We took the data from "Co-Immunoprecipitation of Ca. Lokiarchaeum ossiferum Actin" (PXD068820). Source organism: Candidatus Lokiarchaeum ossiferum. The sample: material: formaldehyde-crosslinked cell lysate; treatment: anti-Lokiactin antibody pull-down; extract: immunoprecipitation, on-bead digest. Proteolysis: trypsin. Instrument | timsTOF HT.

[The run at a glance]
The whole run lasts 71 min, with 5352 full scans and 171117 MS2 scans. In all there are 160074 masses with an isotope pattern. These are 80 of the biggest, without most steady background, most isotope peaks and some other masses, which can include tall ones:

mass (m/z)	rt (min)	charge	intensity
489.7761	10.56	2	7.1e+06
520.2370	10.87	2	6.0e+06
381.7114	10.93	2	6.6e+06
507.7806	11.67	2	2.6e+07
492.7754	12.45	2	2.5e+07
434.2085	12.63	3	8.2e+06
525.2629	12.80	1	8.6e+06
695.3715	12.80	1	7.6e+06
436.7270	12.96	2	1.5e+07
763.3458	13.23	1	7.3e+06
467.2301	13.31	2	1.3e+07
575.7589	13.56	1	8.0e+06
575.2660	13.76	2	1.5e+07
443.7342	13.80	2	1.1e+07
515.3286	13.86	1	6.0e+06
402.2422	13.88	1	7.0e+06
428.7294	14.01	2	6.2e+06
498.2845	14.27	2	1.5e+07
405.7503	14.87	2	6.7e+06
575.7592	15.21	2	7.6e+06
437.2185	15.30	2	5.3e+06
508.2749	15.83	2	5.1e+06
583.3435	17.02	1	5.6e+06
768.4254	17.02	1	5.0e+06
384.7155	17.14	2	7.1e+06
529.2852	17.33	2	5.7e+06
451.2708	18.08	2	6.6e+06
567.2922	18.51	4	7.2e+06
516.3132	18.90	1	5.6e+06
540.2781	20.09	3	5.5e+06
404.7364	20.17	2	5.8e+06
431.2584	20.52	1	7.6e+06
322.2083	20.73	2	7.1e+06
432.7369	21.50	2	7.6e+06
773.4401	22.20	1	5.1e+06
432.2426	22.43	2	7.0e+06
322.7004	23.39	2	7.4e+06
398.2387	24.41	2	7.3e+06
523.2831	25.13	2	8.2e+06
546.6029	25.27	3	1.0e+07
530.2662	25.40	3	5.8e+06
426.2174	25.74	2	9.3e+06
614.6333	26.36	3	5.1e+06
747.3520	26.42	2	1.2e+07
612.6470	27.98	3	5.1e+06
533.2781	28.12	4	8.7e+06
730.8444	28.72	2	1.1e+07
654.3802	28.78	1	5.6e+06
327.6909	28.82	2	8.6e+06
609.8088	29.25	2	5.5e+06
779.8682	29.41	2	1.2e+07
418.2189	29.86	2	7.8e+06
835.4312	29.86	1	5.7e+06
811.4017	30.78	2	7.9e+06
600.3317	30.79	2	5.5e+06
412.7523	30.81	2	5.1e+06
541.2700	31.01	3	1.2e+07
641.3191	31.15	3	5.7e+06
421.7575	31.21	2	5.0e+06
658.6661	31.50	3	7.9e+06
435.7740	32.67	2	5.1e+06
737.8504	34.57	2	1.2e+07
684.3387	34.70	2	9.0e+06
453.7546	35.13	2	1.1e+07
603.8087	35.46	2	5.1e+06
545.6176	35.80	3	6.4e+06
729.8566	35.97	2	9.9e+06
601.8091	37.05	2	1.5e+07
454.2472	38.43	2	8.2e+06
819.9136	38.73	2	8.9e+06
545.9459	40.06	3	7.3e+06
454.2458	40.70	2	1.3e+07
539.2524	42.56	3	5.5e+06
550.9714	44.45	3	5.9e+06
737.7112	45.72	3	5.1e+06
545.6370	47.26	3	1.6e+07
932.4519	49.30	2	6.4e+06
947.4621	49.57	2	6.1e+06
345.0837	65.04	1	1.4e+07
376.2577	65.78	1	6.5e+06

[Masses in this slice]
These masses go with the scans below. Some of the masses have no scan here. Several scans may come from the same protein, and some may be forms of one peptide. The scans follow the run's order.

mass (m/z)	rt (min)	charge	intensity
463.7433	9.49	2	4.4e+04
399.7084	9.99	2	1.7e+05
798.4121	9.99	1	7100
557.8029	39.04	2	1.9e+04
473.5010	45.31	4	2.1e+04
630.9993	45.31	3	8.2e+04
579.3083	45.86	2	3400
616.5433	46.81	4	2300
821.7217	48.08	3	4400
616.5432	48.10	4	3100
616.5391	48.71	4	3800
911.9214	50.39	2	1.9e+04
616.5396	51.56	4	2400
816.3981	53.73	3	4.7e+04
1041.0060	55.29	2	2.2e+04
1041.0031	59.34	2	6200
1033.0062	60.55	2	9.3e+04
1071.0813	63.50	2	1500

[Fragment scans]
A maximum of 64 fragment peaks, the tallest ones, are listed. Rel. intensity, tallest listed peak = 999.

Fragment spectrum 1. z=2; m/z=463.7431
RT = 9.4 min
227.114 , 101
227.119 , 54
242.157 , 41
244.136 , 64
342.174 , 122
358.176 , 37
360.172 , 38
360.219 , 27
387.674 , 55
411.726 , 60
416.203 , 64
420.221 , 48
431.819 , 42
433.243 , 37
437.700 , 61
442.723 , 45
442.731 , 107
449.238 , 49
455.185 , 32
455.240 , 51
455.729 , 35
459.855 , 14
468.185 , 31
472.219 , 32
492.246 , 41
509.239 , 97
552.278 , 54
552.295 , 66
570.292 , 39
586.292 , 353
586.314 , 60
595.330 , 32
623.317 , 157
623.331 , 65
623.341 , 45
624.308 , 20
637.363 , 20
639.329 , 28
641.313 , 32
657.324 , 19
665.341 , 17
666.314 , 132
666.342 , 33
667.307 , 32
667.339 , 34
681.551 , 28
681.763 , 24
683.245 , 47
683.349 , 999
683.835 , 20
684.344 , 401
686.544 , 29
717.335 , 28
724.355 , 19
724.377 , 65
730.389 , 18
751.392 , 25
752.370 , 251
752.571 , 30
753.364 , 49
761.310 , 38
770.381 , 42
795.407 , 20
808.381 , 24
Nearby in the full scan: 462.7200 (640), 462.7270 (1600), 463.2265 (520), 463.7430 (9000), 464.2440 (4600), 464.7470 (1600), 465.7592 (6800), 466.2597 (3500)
Peak assignments:
- 683.349: y6
- 586.292: y5
- 752.370: b7
- 666.314: y6-NH3
- 342.174: y6++
- 227.114: b2-NH3
- 509.239: int. PPNAE
- 552.295: b5
- 623.331: b6
- 724.377: a7
- 244.136: b2
- 455.240: precursor-NH3++
- 420.221: y7++
- 358.176: y3-NH3
- 595.330: a6
- 472.219: y4-NH3
- 665.341: y6-H2O
Assignment: SRPPNAER
Confidence: 0.99
Next best: nothing close
From: 3-ketoacyl-CoA thiolase (NEF87_001314, A0ABY6HRC0)

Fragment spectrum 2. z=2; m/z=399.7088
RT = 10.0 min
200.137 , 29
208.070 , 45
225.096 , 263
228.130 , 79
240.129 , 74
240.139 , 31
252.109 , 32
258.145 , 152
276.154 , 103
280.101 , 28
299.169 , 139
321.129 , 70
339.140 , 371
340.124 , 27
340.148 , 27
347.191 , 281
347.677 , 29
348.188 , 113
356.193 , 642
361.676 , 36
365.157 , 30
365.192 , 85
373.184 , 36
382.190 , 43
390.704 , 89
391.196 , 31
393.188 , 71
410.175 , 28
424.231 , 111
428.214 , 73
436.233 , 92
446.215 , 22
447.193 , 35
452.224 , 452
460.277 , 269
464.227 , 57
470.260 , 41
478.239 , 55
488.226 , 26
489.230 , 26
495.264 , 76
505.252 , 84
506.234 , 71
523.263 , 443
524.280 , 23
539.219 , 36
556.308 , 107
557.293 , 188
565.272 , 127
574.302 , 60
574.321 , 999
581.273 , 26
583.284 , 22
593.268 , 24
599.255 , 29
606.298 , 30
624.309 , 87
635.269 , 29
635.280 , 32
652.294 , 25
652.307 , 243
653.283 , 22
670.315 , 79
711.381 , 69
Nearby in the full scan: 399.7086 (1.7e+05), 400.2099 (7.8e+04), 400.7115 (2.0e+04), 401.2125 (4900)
Peak assignments:
- 574.321: y5
- 356.193: y6++
- 452.224: b4
- 523.263: b5
- 339.140: b3
- 347.191: y3
- 460.277: y4
- 225.096: b2
- 652.307: b6
- 557.293: y5-NH3
- 258.145: y2-H2O
- 299.169: int. NLA
- 424.231: a4
- 556.308: y5-H2O
- 276.154: y2
- 436.233: int. HNLA
- 390.704: precursor-H2O++
- 624.309: a6
- 365.192: int. HNL
- 505.252: b5-H2O
- 495.264: a5
- 428.214: int. NLAE
- 506.234: b5-NH3
- 321.129: b3-H2O
- 711.381: y6
- 635.280: b6-NH3
- 252.109: int. HN
- 391.196: precursor-NH3++
- 347.677: y6-NH3++
Assignment: SHNLAEK
Confidence: 0.99
Next best: nothing close
From: 3-ketoacyl-CoA thiolase (NEF87_001314, A0ABY6HRC0)

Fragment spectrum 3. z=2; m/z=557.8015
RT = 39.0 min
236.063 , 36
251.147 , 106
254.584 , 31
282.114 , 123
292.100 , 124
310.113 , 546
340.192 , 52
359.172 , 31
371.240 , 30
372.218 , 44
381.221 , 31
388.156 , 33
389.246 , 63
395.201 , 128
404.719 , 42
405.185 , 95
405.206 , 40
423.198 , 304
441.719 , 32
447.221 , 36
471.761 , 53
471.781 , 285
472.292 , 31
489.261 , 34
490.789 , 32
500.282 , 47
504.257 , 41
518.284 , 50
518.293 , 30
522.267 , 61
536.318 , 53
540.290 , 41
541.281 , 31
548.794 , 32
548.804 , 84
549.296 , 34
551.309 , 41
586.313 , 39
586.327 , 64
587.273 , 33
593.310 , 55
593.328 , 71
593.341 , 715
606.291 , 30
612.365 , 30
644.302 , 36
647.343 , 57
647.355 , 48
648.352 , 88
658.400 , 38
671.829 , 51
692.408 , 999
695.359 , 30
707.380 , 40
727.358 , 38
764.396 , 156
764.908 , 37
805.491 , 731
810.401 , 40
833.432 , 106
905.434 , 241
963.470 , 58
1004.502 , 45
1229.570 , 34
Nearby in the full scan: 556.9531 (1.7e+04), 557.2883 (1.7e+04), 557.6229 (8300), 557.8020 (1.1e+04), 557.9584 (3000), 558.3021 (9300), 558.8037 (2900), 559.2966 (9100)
Peak assignments:
- 692.408: y6
- 805.491: y7
- 593.341: y5
- 310.113: b3
- 423.198: b4
- 471.781: y8++
- 395.201: a4
- 292.100: b3-H2O
- 405.185: b4-H2O
- 389.246: y3
- 522.267: b5
- 536.318: y4
- 504.257: b5-H2O
- 549.296: precursor-NH3++
- 548.794: precursor-H2O++
- 371.240: y3-H2O
Assignment: GDHLVGFTLR
Confidence: 0.99
Next best: nothing close
From: 3-ketoacyl-CoA thiolase (NEF87_001314, A0ABY6HRC0)

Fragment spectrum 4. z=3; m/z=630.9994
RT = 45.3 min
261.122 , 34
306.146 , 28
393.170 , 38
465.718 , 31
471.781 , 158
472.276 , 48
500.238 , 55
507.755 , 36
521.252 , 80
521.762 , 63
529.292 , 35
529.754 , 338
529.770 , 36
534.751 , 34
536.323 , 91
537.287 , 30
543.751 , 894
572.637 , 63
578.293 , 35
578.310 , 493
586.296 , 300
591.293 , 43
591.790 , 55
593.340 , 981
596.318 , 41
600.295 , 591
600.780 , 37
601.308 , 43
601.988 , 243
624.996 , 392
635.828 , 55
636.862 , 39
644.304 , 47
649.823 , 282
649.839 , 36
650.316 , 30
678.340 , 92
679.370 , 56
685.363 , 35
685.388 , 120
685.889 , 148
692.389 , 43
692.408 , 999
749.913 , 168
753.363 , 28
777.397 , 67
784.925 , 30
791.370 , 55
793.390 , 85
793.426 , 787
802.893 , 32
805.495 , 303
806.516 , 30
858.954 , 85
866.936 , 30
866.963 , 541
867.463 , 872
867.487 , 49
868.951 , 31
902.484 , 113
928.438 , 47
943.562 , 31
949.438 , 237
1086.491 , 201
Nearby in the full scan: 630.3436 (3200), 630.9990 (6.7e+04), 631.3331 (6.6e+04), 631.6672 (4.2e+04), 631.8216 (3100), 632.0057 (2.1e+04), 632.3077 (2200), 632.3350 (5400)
Against scan 3, the neutral mass is about 776.39 Da heavier. Recurring here: scan 3's y4, y5, y6, y7 and y8++. Moved by the same mass: scan 3's b3 to 1086.491 (b10 here).
Peak assignments:
- 692.408: y6
- 593.340: y5
- 543.751: b10++
- 867.463: y15++ isotope
- 793.426: y14++
- 600.295: b11++
- 866.963: y15++
- 578.310: y15+++
- 624.996: precursor-H2O+++
- 805.495: y7
- 649.823: b12++
- 601.988: y16+++
- 949.438: b9
- 1086.491: b10
- 749.913: y13++
- 471.781: y8++
- 685.889: y12++ isotope
- 685.388: y12++
- 902.484: y16++
- 678.340: b13++
- 536.323: y4
- 793.390: b15-H2O++
- 858.954: b16++
- 777.397: b7
- 591.790: b11-NH3++
- 591.293: b11-H2O++
- 393.170: b4
- 529.292: y9++
- 534.751: b10-H2O++
- 784.925: y14-NH3++
- 306.146: b3
Assignment: SAFSEVRGDHLVGFTLR
Confidence: 0.99
Next best: nothing close
From: 3-ketoacyl-CoA thiolase (NEF87_001314, A0ABY6HRC0)

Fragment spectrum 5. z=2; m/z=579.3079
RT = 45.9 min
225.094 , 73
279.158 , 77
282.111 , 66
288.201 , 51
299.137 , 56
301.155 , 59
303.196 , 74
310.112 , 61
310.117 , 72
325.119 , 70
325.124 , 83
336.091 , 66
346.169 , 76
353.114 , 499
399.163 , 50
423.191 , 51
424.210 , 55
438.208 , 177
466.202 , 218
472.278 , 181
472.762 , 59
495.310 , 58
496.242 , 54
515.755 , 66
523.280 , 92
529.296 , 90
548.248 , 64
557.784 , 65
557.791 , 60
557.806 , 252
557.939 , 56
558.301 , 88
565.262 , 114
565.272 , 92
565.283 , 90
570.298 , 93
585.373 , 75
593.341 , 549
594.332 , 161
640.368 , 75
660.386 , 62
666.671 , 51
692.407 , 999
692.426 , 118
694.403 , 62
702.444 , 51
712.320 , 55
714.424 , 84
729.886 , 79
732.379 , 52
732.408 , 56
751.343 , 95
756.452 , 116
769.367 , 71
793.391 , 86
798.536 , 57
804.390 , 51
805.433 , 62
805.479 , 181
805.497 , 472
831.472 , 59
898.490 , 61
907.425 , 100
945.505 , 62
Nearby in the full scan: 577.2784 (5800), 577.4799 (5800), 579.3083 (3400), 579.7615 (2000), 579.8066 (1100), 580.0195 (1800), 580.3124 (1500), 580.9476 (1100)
Relative to scan 3, the neutral mass is about 43.01 Da heavier. Shared peaks include that scan's y5, y6 and y7. Moved by the same mass: scan 3's b4 to 466.202, b5 to 565.272.
Peak assignments:
- 692.407: y6
- 593.341: y5
- 353.114: b3
- 805.497: y7
- 466.202: b4
- 438.208: a4
- 751.343: b7-H2O
- 570.298: precursor-H2O++
- 565.272: b5
- 529.296: y9++
- 325.124: a3
- 769.367: b7
- 288.201: y2
Assignment: (+43.01)-GDHLVGFTLR
Confidence: 0.85
Next best: nothing close
From: 3-ketoacyl-CoA thiolase (NEF87_001314, A0ABY6HRC0)

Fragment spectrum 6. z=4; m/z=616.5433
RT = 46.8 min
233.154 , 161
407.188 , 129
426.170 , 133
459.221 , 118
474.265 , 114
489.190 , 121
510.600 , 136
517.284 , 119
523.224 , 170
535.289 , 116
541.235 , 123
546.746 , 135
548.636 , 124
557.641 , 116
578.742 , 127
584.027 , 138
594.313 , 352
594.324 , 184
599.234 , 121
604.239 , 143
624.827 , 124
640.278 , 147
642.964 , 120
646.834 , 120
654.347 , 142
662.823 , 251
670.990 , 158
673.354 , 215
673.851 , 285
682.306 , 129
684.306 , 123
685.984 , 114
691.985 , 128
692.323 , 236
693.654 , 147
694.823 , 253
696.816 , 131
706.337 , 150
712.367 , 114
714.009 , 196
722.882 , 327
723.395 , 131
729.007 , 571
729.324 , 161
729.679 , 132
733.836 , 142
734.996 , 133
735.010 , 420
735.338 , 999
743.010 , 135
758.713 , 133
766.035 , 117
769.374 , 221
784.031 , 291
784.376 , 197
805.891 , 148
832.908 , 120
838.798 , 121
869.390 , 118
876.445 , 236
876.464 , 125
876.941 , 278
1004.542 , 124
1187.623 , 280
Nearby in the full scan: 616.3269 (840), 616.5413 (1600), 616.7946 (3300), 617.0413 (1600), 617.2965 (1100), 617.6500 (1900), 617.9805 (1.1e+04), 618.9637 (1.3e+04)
Peak assignments:
- 735.338: y18+++ isotope
- 735.010: y18+++
- 784.031: y19+++
- 694.823: y11++
- 692.323: y17+++ isotope
- 769.374: y6
- 523.224: y8++
- 654.347: y5
- 691.985: y17+++
- 578.742: y9-H2O++
- 517.284: y4
Assignment: LFEEEADKITIEEM(+15.99)DHWGVR
Confidence: 0.90
Next best: nothing close
From: 3-ketoacyl-CoA thiolase (NEF87_001314, A0ABY6HRC0)

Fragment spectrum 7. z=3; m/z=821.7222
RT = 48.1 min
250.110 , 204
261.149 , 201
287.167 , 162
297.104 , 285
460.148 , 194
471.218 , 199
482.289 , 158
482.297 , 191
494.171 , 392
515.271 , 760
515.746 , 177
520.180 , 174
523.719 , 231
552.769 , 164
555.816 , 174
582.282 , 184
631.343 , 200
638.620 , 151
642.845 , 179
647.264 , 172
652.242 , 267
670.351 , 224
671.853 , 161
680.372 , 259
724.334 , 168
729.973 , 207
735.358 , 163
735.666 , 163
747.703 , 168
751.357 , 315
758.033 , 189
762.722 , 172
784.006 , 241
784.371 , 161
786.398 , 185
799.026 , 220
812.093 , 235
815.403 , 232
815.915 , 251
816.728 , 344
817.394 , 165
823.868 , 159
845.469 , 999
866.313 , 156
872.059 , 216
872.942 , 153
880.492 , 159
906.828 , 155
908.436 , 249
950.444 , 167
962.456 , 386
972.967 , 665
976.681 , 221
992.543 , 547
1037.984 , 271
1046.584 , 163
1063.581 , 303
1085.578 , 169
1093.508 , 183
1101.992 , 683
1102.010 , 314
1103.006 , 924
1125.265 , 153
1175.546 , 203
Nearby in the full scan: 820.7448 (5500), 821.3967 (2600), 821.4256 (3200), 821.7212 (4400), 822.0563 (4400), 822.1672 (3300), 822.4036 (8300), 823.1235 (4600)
Peak assignments:
- 972.967: y16++
- 962.456: b8
- 751.357: y12++
- 1102.010: y18++
- 908.436: y15++
- 815.403: y13++
- 1175.546: y19++
- 1093.508: y18-NH3++
Assignment: LFEEEADKITIEEM(+15.99)DHWGVR
Confidence: 0.85
Next best: nothing close
From: 3-ketoacyl-CoA thiolase (NEF87_001314, A0ABY6HRC0)

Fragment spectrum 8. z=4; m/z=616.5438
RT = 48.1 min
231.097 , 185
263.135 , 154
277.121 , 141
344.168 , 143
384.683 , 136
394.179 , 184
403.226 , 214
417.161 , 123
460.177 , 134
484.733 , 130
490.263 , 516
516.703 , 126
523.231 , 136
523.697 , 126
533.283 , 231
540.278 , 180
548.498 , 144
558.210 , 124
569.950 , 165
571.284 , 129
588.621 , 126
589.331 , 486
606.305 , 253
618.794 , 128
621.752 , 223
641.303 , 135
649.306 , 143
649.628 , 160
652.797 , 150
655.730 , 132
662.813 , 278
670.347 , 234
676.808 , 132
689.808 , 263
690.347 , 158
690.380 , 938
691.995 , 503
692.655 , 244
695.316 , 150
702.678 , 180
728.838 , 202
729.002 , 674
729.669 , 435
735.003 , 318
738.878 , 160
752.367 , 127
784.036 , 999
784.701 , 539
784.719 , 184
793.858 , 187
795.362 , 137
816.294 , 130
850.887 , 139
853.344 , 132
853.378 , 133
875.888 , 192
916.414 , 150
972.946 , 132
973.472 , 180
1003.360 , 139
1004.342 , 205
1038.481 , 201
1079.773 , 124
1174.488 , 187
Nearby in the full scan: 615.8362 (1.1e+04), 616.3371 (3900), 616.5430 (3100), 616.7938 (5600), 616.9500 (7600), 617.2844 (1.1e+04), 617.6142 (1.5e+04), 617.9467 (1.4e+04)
Peak assignments:
- 784.036: y19+++
- 691.995: y17+++
- 735.003: y18+++
- 670.347: y5
- 533.283: y4
- 1174.488: y9
- 916.414: y7
- 523.231: y8++
- 972.946: y16++
Assignment: LFEEEADKITIEEMDHW(+15.99)GVR
Confidence: 0.35
Next best: nothing close
From: 3-ketoacyl-CoA thiolase (NEF87_001314, A0ABY6HRC0), if the peptide is right

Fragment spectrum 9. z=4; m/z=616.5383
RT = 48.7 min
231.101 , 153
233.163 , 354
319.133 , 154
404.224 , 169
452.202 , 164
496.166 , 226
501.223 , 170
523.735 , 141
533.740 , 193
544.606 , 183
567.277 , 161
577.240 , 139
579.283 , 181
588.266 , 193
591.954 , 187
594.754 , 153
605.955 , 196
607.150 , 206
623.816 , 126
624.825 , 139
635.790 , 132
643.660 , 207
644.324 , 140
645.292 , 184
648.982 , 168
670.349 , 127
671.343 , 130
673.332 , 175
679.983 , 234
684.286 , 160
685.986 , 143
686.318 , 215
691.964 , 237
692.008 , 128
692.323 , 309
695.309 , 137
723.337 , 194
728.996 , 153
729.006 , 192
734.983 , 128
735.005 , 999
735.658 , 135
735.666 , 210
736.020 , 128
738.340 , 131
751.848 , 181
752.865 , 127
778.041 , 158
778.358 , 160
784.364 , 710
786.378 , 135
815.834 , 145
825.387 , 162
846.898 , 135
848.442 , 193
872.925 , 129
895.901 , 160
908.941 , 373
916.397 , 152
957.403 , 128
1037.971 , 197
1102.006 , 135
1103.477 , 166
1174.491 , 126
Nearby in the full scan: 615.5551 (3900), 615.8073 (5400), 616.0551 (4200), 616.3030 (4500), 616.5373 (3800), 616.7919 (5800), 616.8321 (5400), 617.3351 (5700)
Peak assignments: none
Assignment: unknown

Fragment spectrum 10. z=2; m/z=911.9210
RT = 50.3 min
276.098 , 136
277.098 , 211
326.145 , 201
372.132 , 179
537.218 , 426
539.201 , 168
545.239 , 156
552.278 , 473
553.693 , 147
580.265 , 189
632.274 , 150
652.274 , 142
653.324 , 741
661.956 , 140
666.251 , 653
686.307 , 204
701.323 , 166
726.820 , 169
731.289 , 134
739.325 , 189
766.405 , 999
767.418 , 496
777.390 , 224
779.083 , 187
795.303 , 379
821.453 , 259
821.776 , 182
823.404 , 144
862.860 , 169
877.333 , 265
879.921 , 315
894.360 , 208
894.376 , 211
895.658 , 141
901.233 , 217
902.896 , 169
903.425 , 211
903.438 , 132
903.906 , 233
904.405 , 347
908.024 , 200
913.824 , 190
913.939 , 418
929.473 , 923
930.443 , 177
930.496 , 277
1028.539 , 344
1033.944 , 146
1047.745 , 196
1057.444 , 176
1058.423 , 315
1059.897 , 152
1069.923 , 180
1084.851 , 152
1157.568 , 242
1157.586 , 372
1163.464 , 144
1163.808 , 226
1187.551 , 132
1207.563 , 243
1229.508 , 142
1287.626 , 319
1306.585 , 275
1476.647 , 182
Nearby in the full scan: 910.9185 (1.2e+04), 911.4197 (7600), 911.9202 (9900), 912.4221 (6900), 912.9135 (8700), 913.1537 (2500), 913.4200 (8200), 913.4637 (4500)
Peak assignments:
- 766.405: y6
- 929.473: y7
- 653.324: y5
- 666.251: b5
- 552.278: y4
- 537.218: b4
- 795.303: b6
- 1157.586: y9
- 1028.539: y8
- 879.921: precursor-CH4SO++
- 877.333: b7-NH3
- 1207.563: b10-CH4SO
- 894.360: b7
- 326.145: b3-CH4SO
- 372.132: b3-H2O
- 1057.444: b8
- 276.098: b2
Assignment: M(+15.99)QNFEEVYLTDYVR
Confidence: 0.99
Next best: nothing close
From: 3-ketoacyl-CoA thiolase (NEF87_001314, A0ABY6HRC0)

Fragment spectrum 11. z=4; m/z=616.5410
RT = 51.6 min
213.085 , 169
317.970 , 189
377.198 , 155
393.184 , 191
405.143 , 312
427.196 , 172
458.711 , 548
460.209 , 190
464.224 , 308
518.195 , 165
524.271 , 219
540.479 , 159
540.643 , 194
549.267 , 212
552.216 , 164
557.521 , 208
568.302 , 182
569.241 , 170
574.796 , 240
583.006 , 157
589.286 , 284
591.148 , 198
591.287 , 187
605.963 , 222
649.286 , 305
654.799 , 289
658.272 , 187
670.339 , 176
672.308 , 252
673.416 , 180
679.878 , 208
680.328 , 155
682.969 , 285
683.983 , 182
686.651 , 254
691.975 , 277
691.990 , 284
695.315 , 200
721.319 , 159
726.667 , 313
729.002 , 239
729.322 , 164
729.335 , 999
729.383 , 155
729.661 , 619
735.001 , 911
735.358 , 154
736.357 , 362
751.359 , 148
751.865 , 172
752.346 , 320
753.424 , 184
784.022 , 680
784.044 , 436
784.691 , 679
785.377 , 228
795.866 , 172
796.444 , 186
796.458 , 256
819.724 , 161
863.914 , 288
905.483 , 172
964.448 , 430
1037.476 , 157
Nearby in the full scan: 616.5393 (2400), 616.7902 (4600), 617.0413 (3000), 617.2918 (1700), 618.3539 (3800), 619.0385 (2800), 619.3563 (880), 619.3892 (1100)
Peak assignments: none
Assignment: not identified

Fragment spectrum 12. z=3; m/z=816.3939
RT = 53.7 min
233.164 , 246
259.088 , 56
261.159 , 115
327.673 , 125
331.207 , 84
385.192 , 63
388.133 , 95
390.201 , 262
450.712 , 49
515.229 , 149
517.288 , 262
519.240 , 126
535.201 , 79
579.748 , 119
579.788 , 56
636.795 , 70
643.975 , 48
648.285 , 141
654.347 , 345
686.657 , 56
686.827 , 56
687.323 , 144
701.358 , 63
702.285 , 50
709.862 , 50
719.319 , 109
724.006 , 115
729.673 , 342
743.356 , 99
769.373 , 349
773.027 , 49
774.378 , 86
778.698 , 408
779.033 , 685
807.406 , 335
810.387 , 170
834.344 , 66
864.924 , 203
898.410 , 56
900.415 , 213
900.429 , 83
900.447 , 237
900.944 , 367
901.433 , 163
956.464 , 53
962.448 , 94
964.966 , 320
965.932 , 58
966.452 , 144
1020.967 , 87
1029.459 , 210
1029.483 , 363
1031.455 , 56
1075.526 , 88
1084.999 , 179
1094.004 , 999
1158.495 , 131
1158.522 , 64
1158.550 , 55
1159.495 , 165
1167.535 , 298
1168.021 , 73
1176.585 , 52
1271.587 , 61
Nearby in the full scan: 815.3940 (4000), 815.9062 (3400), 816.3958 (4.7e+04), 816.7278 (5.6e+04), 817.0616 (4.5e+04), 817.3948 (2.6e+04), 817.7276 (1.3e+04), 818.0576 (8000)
Against scan 6, this peptide measures about 15.98 Da lighter. Recurring here: scan 6's y4, y5 and y6. Shifted by that mass, divided by the ion's charge: scan 6's y8++ to 515.229, y11++ to 686.827, y17+++ to 686.657, y18+++ to 729.673, y19+++ to 778.698.
Peak assignments:
- 1094.004: y18++
- 779.033: y19+++ isotope
- 778.698: y19+++
- 900.944: y15++ isotope
- 1029.483: y17++
- 769.373: y6
- 654.347: y5
- 729.673: y18+++
- 807.406: y13++
- 964.966: y16++
- 1167.535: y19++
- 390.201: b3
- 517.288: y4
- 233.164: a2
- 900.447: y15++
- 900.415: y7
- 1029.459: y8
- 864.924: y14++
- 1084.999: y18-H2O++
- 810.387: precursor-H2O+++
- 1159.495: y9 isotope
- 515.229: y8++
- 648.285: b5
- 1158.495: y9
- 519.240: b4
- 327.673: y5++
- 579.748: y9++
- 261.159: b2
- 719.319: b6
- 743.356: y12++
- 388.133: int. EEE
- 962.448: b8
- 1075.526: b9
- 1020.967: y17-NH3++
- 774.378: b13++
- 331.207: y3
- 535.201: int. FEEE
- 834.344: b7
- 1158.522: y19-H2O++
- 385.192: y6++
- 1271.587: y10
- 965.932: b16++
- 686.827: y11++
- 579.788: b10-H2O++
- 686.657: y17+++
- 1158.550: b10-H2O
- 956.464: y16-NH3++
- 1176.585: b10
- 709.862: b12++
- 450.712: y7++
Assignment: LFEEEADKITIEEMDHWGVR
Confidence: 0.99
Next best: nothing close
From: 3-ketoacyl-CoA thiolase (NEF87_001314, A0ABY6HRC0)

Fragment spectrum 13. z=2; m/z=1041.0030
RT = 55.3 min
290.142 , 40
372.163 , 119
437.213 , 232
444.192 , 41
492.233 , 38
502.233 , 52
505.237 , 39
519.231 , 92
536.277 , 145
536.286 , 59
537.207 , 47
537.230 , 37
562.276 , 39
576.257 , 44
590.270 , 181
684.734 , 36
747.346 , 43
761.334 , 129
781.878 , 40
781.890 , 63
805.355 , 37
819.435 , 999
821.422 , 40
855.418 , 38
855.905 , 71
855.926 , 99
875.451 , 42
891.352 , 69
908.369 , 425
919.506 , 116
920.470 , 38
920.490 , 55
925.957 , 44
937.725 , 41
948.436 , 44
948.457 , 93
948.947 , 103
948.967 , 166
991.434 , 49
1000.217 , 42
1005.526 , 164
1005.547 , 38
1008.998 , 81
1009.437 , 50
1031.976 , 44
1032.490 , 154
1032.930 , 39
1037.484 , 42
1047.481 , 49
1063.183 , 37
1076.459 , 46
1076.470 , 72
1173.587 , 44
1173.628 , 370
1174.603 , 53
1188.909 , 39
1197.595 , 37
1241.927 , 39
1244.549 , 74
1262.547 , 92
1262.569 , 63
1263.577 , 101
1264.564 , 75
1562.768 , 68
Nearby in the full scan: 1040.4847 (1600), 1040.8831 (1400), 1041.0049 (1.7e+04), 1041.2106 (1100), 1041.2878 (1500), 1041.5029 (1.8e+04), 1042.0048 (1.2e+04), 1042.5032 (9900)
Peak assignments:
- 819.435: y7
- 908.369: b8
- 1173.628: y11
- 437.213: y3
- 590.270: b5
- 948.967: y17++ isotope
- 1005.526: y9
- 1032.490: precursor-NH3++
- 761.334: b7
- 372.163: b3
- 948.457: y17++
- 519.231: b4
- 1008.998: precursor-CH4SO++
- 1244.549: b12-H2O
- 891.352: b8-NH3
- 1562.768: y15
- 1262.569: b12
- 781.890: y15++
- 536.286: y4
- 1076.459: b10
- 1031.976: precursor-H2O++
- 290.142: y2
- 562.276: a5
- 855.418: y16++
Assignment: NAWFAGNM(+15.99)PASVPSVVFDR
Confidence: 0.99
Next best: nothing close
From: 3-ketoacyl-CoA thiolase (NEF87_001314, A0ABY6HRC0)

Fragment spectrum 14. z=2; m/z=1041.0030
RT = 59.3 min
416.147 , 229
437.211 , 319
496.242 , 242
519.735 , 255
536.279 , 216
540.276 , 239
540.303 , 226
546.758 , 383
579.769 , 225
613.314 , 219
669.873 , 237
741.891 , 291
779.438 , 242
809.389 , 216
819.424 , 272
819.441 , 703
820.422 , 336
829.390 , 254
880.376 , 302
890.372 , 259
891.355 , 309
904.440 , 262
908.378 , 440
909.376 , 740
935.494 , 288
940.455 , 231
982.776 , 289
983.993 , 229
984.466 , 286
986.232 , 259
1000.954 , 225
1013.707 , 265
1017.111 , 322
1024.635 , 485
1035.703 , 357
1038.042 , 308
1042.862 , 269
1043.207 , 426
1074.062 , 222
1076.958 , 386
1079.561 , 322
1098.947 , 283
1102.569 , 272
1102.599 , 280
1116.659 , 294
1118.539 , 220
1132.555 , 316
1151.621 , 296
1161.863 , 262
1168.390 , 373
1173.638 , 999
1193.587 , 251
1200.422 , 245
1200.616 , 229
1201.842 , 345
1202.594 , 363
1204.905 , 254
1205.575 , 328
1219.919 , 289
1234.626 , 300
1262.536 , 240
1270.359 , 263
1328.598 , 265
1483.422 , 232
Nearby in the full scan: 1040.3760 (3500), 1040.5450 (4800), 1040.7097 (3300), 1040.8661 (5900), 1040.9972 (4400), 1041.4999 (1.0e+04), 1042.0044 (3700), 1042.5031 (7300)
Peak assignments:
- 1173.638: y11
- 819.441: y7
- 908.378: b8
- 437.211: y3
- 891.355: b8-NH3
- 890.372: b8-H2O
- 983.993: y18++
- 536.279: y4
Assignment: NAWFAGNM(+15.99)PASVPSVVFDR
Confidence: 0.35
Next best: nothing close
From: 3-ketoacyl-CoA thiolase (NEF87_001314, A0ABY6HRC0), if the peptide is right

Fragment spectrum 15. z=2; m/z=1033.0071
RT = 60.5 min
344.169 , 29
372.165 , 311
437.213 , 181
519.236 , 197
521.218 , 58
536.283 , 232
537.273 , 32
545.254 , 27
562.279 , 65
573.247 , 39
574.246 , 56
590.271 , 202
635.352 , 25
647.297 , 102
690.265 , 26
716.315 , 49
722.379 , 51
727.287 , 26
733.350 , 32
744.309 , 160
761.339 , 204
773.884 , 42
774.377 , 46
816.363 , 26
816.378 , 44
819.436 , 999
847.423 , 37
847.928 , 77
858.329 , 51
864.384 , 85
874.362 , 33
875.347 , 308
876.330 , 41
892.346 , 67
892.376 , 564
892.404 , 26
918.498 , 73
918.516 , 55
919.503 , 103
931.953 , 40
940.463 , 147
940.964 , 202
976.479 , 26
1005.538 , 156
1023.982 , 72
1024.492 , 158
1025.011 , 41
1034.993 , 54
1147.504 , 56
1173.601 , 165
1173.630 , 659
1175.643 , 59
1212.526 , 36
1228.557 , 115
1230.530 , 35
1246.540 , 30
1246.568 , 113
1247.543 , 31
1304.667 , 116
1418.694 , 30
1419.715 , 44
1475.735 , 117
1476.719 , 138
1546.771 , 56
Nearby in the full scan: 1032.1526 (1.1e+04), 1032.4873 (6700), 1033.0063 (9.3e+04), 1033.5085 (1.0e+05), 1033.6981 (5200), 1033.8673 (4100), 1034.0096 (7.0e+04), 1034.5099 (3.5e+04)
Relative to scan 13, the neutral mass is about 15.99 Da lighter. Recurring here: scan 13's b4, b5, b7, y3, y4, y7, y9 and y11. Shifted by that mass, divided by the ion's charge: scan 13's b8 to 892.376, b12 to 1246.568, y15 to 1546.771, y15++ to 773.884, y16++ to 847.423.
Peak assignments:
- 819.436: y7
- 1173.630: y11
- 892.376: b8
- 372.165: b3
- 875.347: b8-NH3
- 536.283: y4
- 761.339: b7
- 590.271: b5
- 940.964: y17++ isotope
- 519.236: b4
- 437.213: y3
- 744.309: b7-NH3
- 1024.492: precursor-NH3++
- 1005.538: y9
- 940.463: y17++
- 1475.735: y14
- 1304.667: y12
- 1228.557: b12-H2O
- 1246.568: b12
- 647.297: b6
- 864.384: a8
- 918.498: y8
- 562.279: a5
- 1546.771: y15
- 1147.504: b11
- 722.379: y6
- 773.884: y15++
- 931.953: y17-NH3++
- 573.247: b5-NH3
- 847.423: y16++
- 874.362: b8-H2O
- 344.169: a3
- 635.352: y5
Assignment: NAWFAGNMPASVPSVVFDR
Confidence: 0.99
Next best: nothing close
From: 3-ketoacyl-CoA thiolase (NEF87_001314, A0ABY6HRC0)

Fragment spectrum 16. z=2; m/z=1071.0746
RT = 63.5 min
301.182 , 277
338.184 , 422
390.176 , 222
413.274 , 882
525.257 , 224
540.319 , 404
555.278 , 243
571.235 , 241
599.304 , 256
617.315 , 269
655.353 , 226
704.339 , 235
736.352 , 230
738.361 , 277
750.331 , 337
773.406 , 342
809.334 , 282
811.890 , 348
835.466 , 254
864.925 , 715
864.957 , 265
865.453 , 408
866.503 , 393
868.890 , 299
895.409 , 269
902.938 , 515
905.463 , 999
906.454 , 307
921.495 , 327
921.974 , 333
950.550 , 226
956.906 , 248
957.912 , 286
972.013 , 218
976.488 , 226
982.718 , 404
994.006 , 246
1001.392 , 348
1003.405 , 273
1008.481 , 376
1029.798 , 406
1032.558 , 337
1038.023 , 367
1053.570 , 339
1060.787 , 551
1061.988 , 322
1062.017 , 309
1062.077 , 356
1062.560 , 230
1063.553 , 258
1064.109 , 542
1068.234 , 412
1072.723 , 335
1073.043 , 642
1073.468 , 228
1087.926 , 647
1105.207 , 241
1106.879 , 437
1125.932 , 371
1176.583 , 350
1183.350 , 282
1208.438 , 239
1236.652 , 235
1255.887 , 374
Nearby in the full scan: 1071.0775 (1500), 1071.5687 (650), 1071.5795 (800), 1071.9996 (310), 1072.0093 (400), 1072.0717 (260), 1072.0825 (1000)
Peak assignments:
- 905.463: y7
- 413.274: b4
- 864.925: y15++
- 338.184: y2
- 866.503: b8
- 1062.077: precursor-H2O++
- 1176.583: y10
- 921.495: y16++
- 1062.560: precursor-NH3++
- 976.488: y8
Assignment: SIVLPQDLVAEAPGNIWYR
Confidence: 0.90
Next best: nothing close
From: 3-ketoacyl-CoA thiolase (NEF87_001314, A0ABY6HRC0)

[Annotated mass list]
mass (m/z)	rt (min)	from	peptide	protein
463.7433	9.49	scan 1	SRPPNAER	3-ketoacyl-CoA thiolase (A0ABY6HRC0)
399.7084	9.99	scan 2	SHNLAEK	3-ketoacyl-CoA thiolase (A0ABY6HRC0)
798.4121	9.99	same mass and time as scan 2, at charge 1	SHNLAEK	3-ketoacyl-CoA thiolase (A0ABY6HRC0)
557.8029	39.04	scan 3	GDHLVGFTLR	3-ketoacyl-CoA thiolase (A0ABY6HRC0)
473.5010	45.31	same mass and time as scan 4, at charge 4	SAFSEVRGDHLVGFTLR	3-ketoacyl-CoA thiolase (A0ABY6HRC0)
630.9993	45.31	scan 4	SAFSEVRGDHLVGFTLR	3-ketoacyl-CoA thiolase (A0ABY6HRC0)
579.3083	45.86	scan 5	(+43.01)-GDHLVGFTLR	3-ketoacyl-CoA thiolase (A0ABY6HRC0)
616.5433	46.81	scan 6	LFEEEADKITIEEM(+15.99)DHWGVR	3-ketoacyl-CoA thiolase (A0ABY6HRC0)
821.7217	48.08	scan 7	LFEEEADKITIEEM(+15.99)DHWGVR	3-ketoacyl-CoA thiolase (A0ABY6HRC0)
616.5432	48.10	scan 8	LFEEEADKITIEEMDHW(+15.99)GVR (only a guess)	3-ketoacyl-CoA thiolase (A0ABY6HRC0), if the peptide is right
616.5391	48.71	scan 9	unknown	-
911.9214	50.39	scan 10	M(+15.99)QNFEEVYLTDYVR	3-ketoacyl-CoA thiolase (A0ABY6HRC0)
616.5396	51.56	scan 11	unknown	-
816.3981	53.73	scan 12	LFEEEADKITIEEMDHWGVR	3-ketoacyl-CoA thiolase (A0ABY6HRC0)
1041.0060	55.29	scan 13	NAWFAGNM(+15.99)PASVPSVVFDR	3-ketoacyl-CoA thiolase (A0ABY6HRC0)
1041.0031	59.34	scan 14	NAWFAGNM(+15.99)PASVPSVVFDR (only a guess)	3-ketoacyl-CoA thiolase (A0ABY6HRC0), if the peptide is right
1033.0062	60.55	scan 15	NAWFAGNMPASVPSVVFDR	3-ketoacyl-CoA thiolase (A0ABY6HRC0)
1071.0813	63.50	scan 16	SIVLPQDLVAEAPGNIWYR	3-ketoacyl-CoA thiolase (A0ABY6HRC0)

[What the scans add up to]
- Scans 1, 2, 3, 4, 5, 6, 7, 10, 12, 13, 15 and 16: 8 peptides of 3-ketoacyl-CoA thiolase (NEF87_001314, A0ABY6HRC0). These scans cover residues 1-14, 20-44, 81-99, 143-161 and 179-205 of its 437 residues. Scans 8 and 14 may belong here too.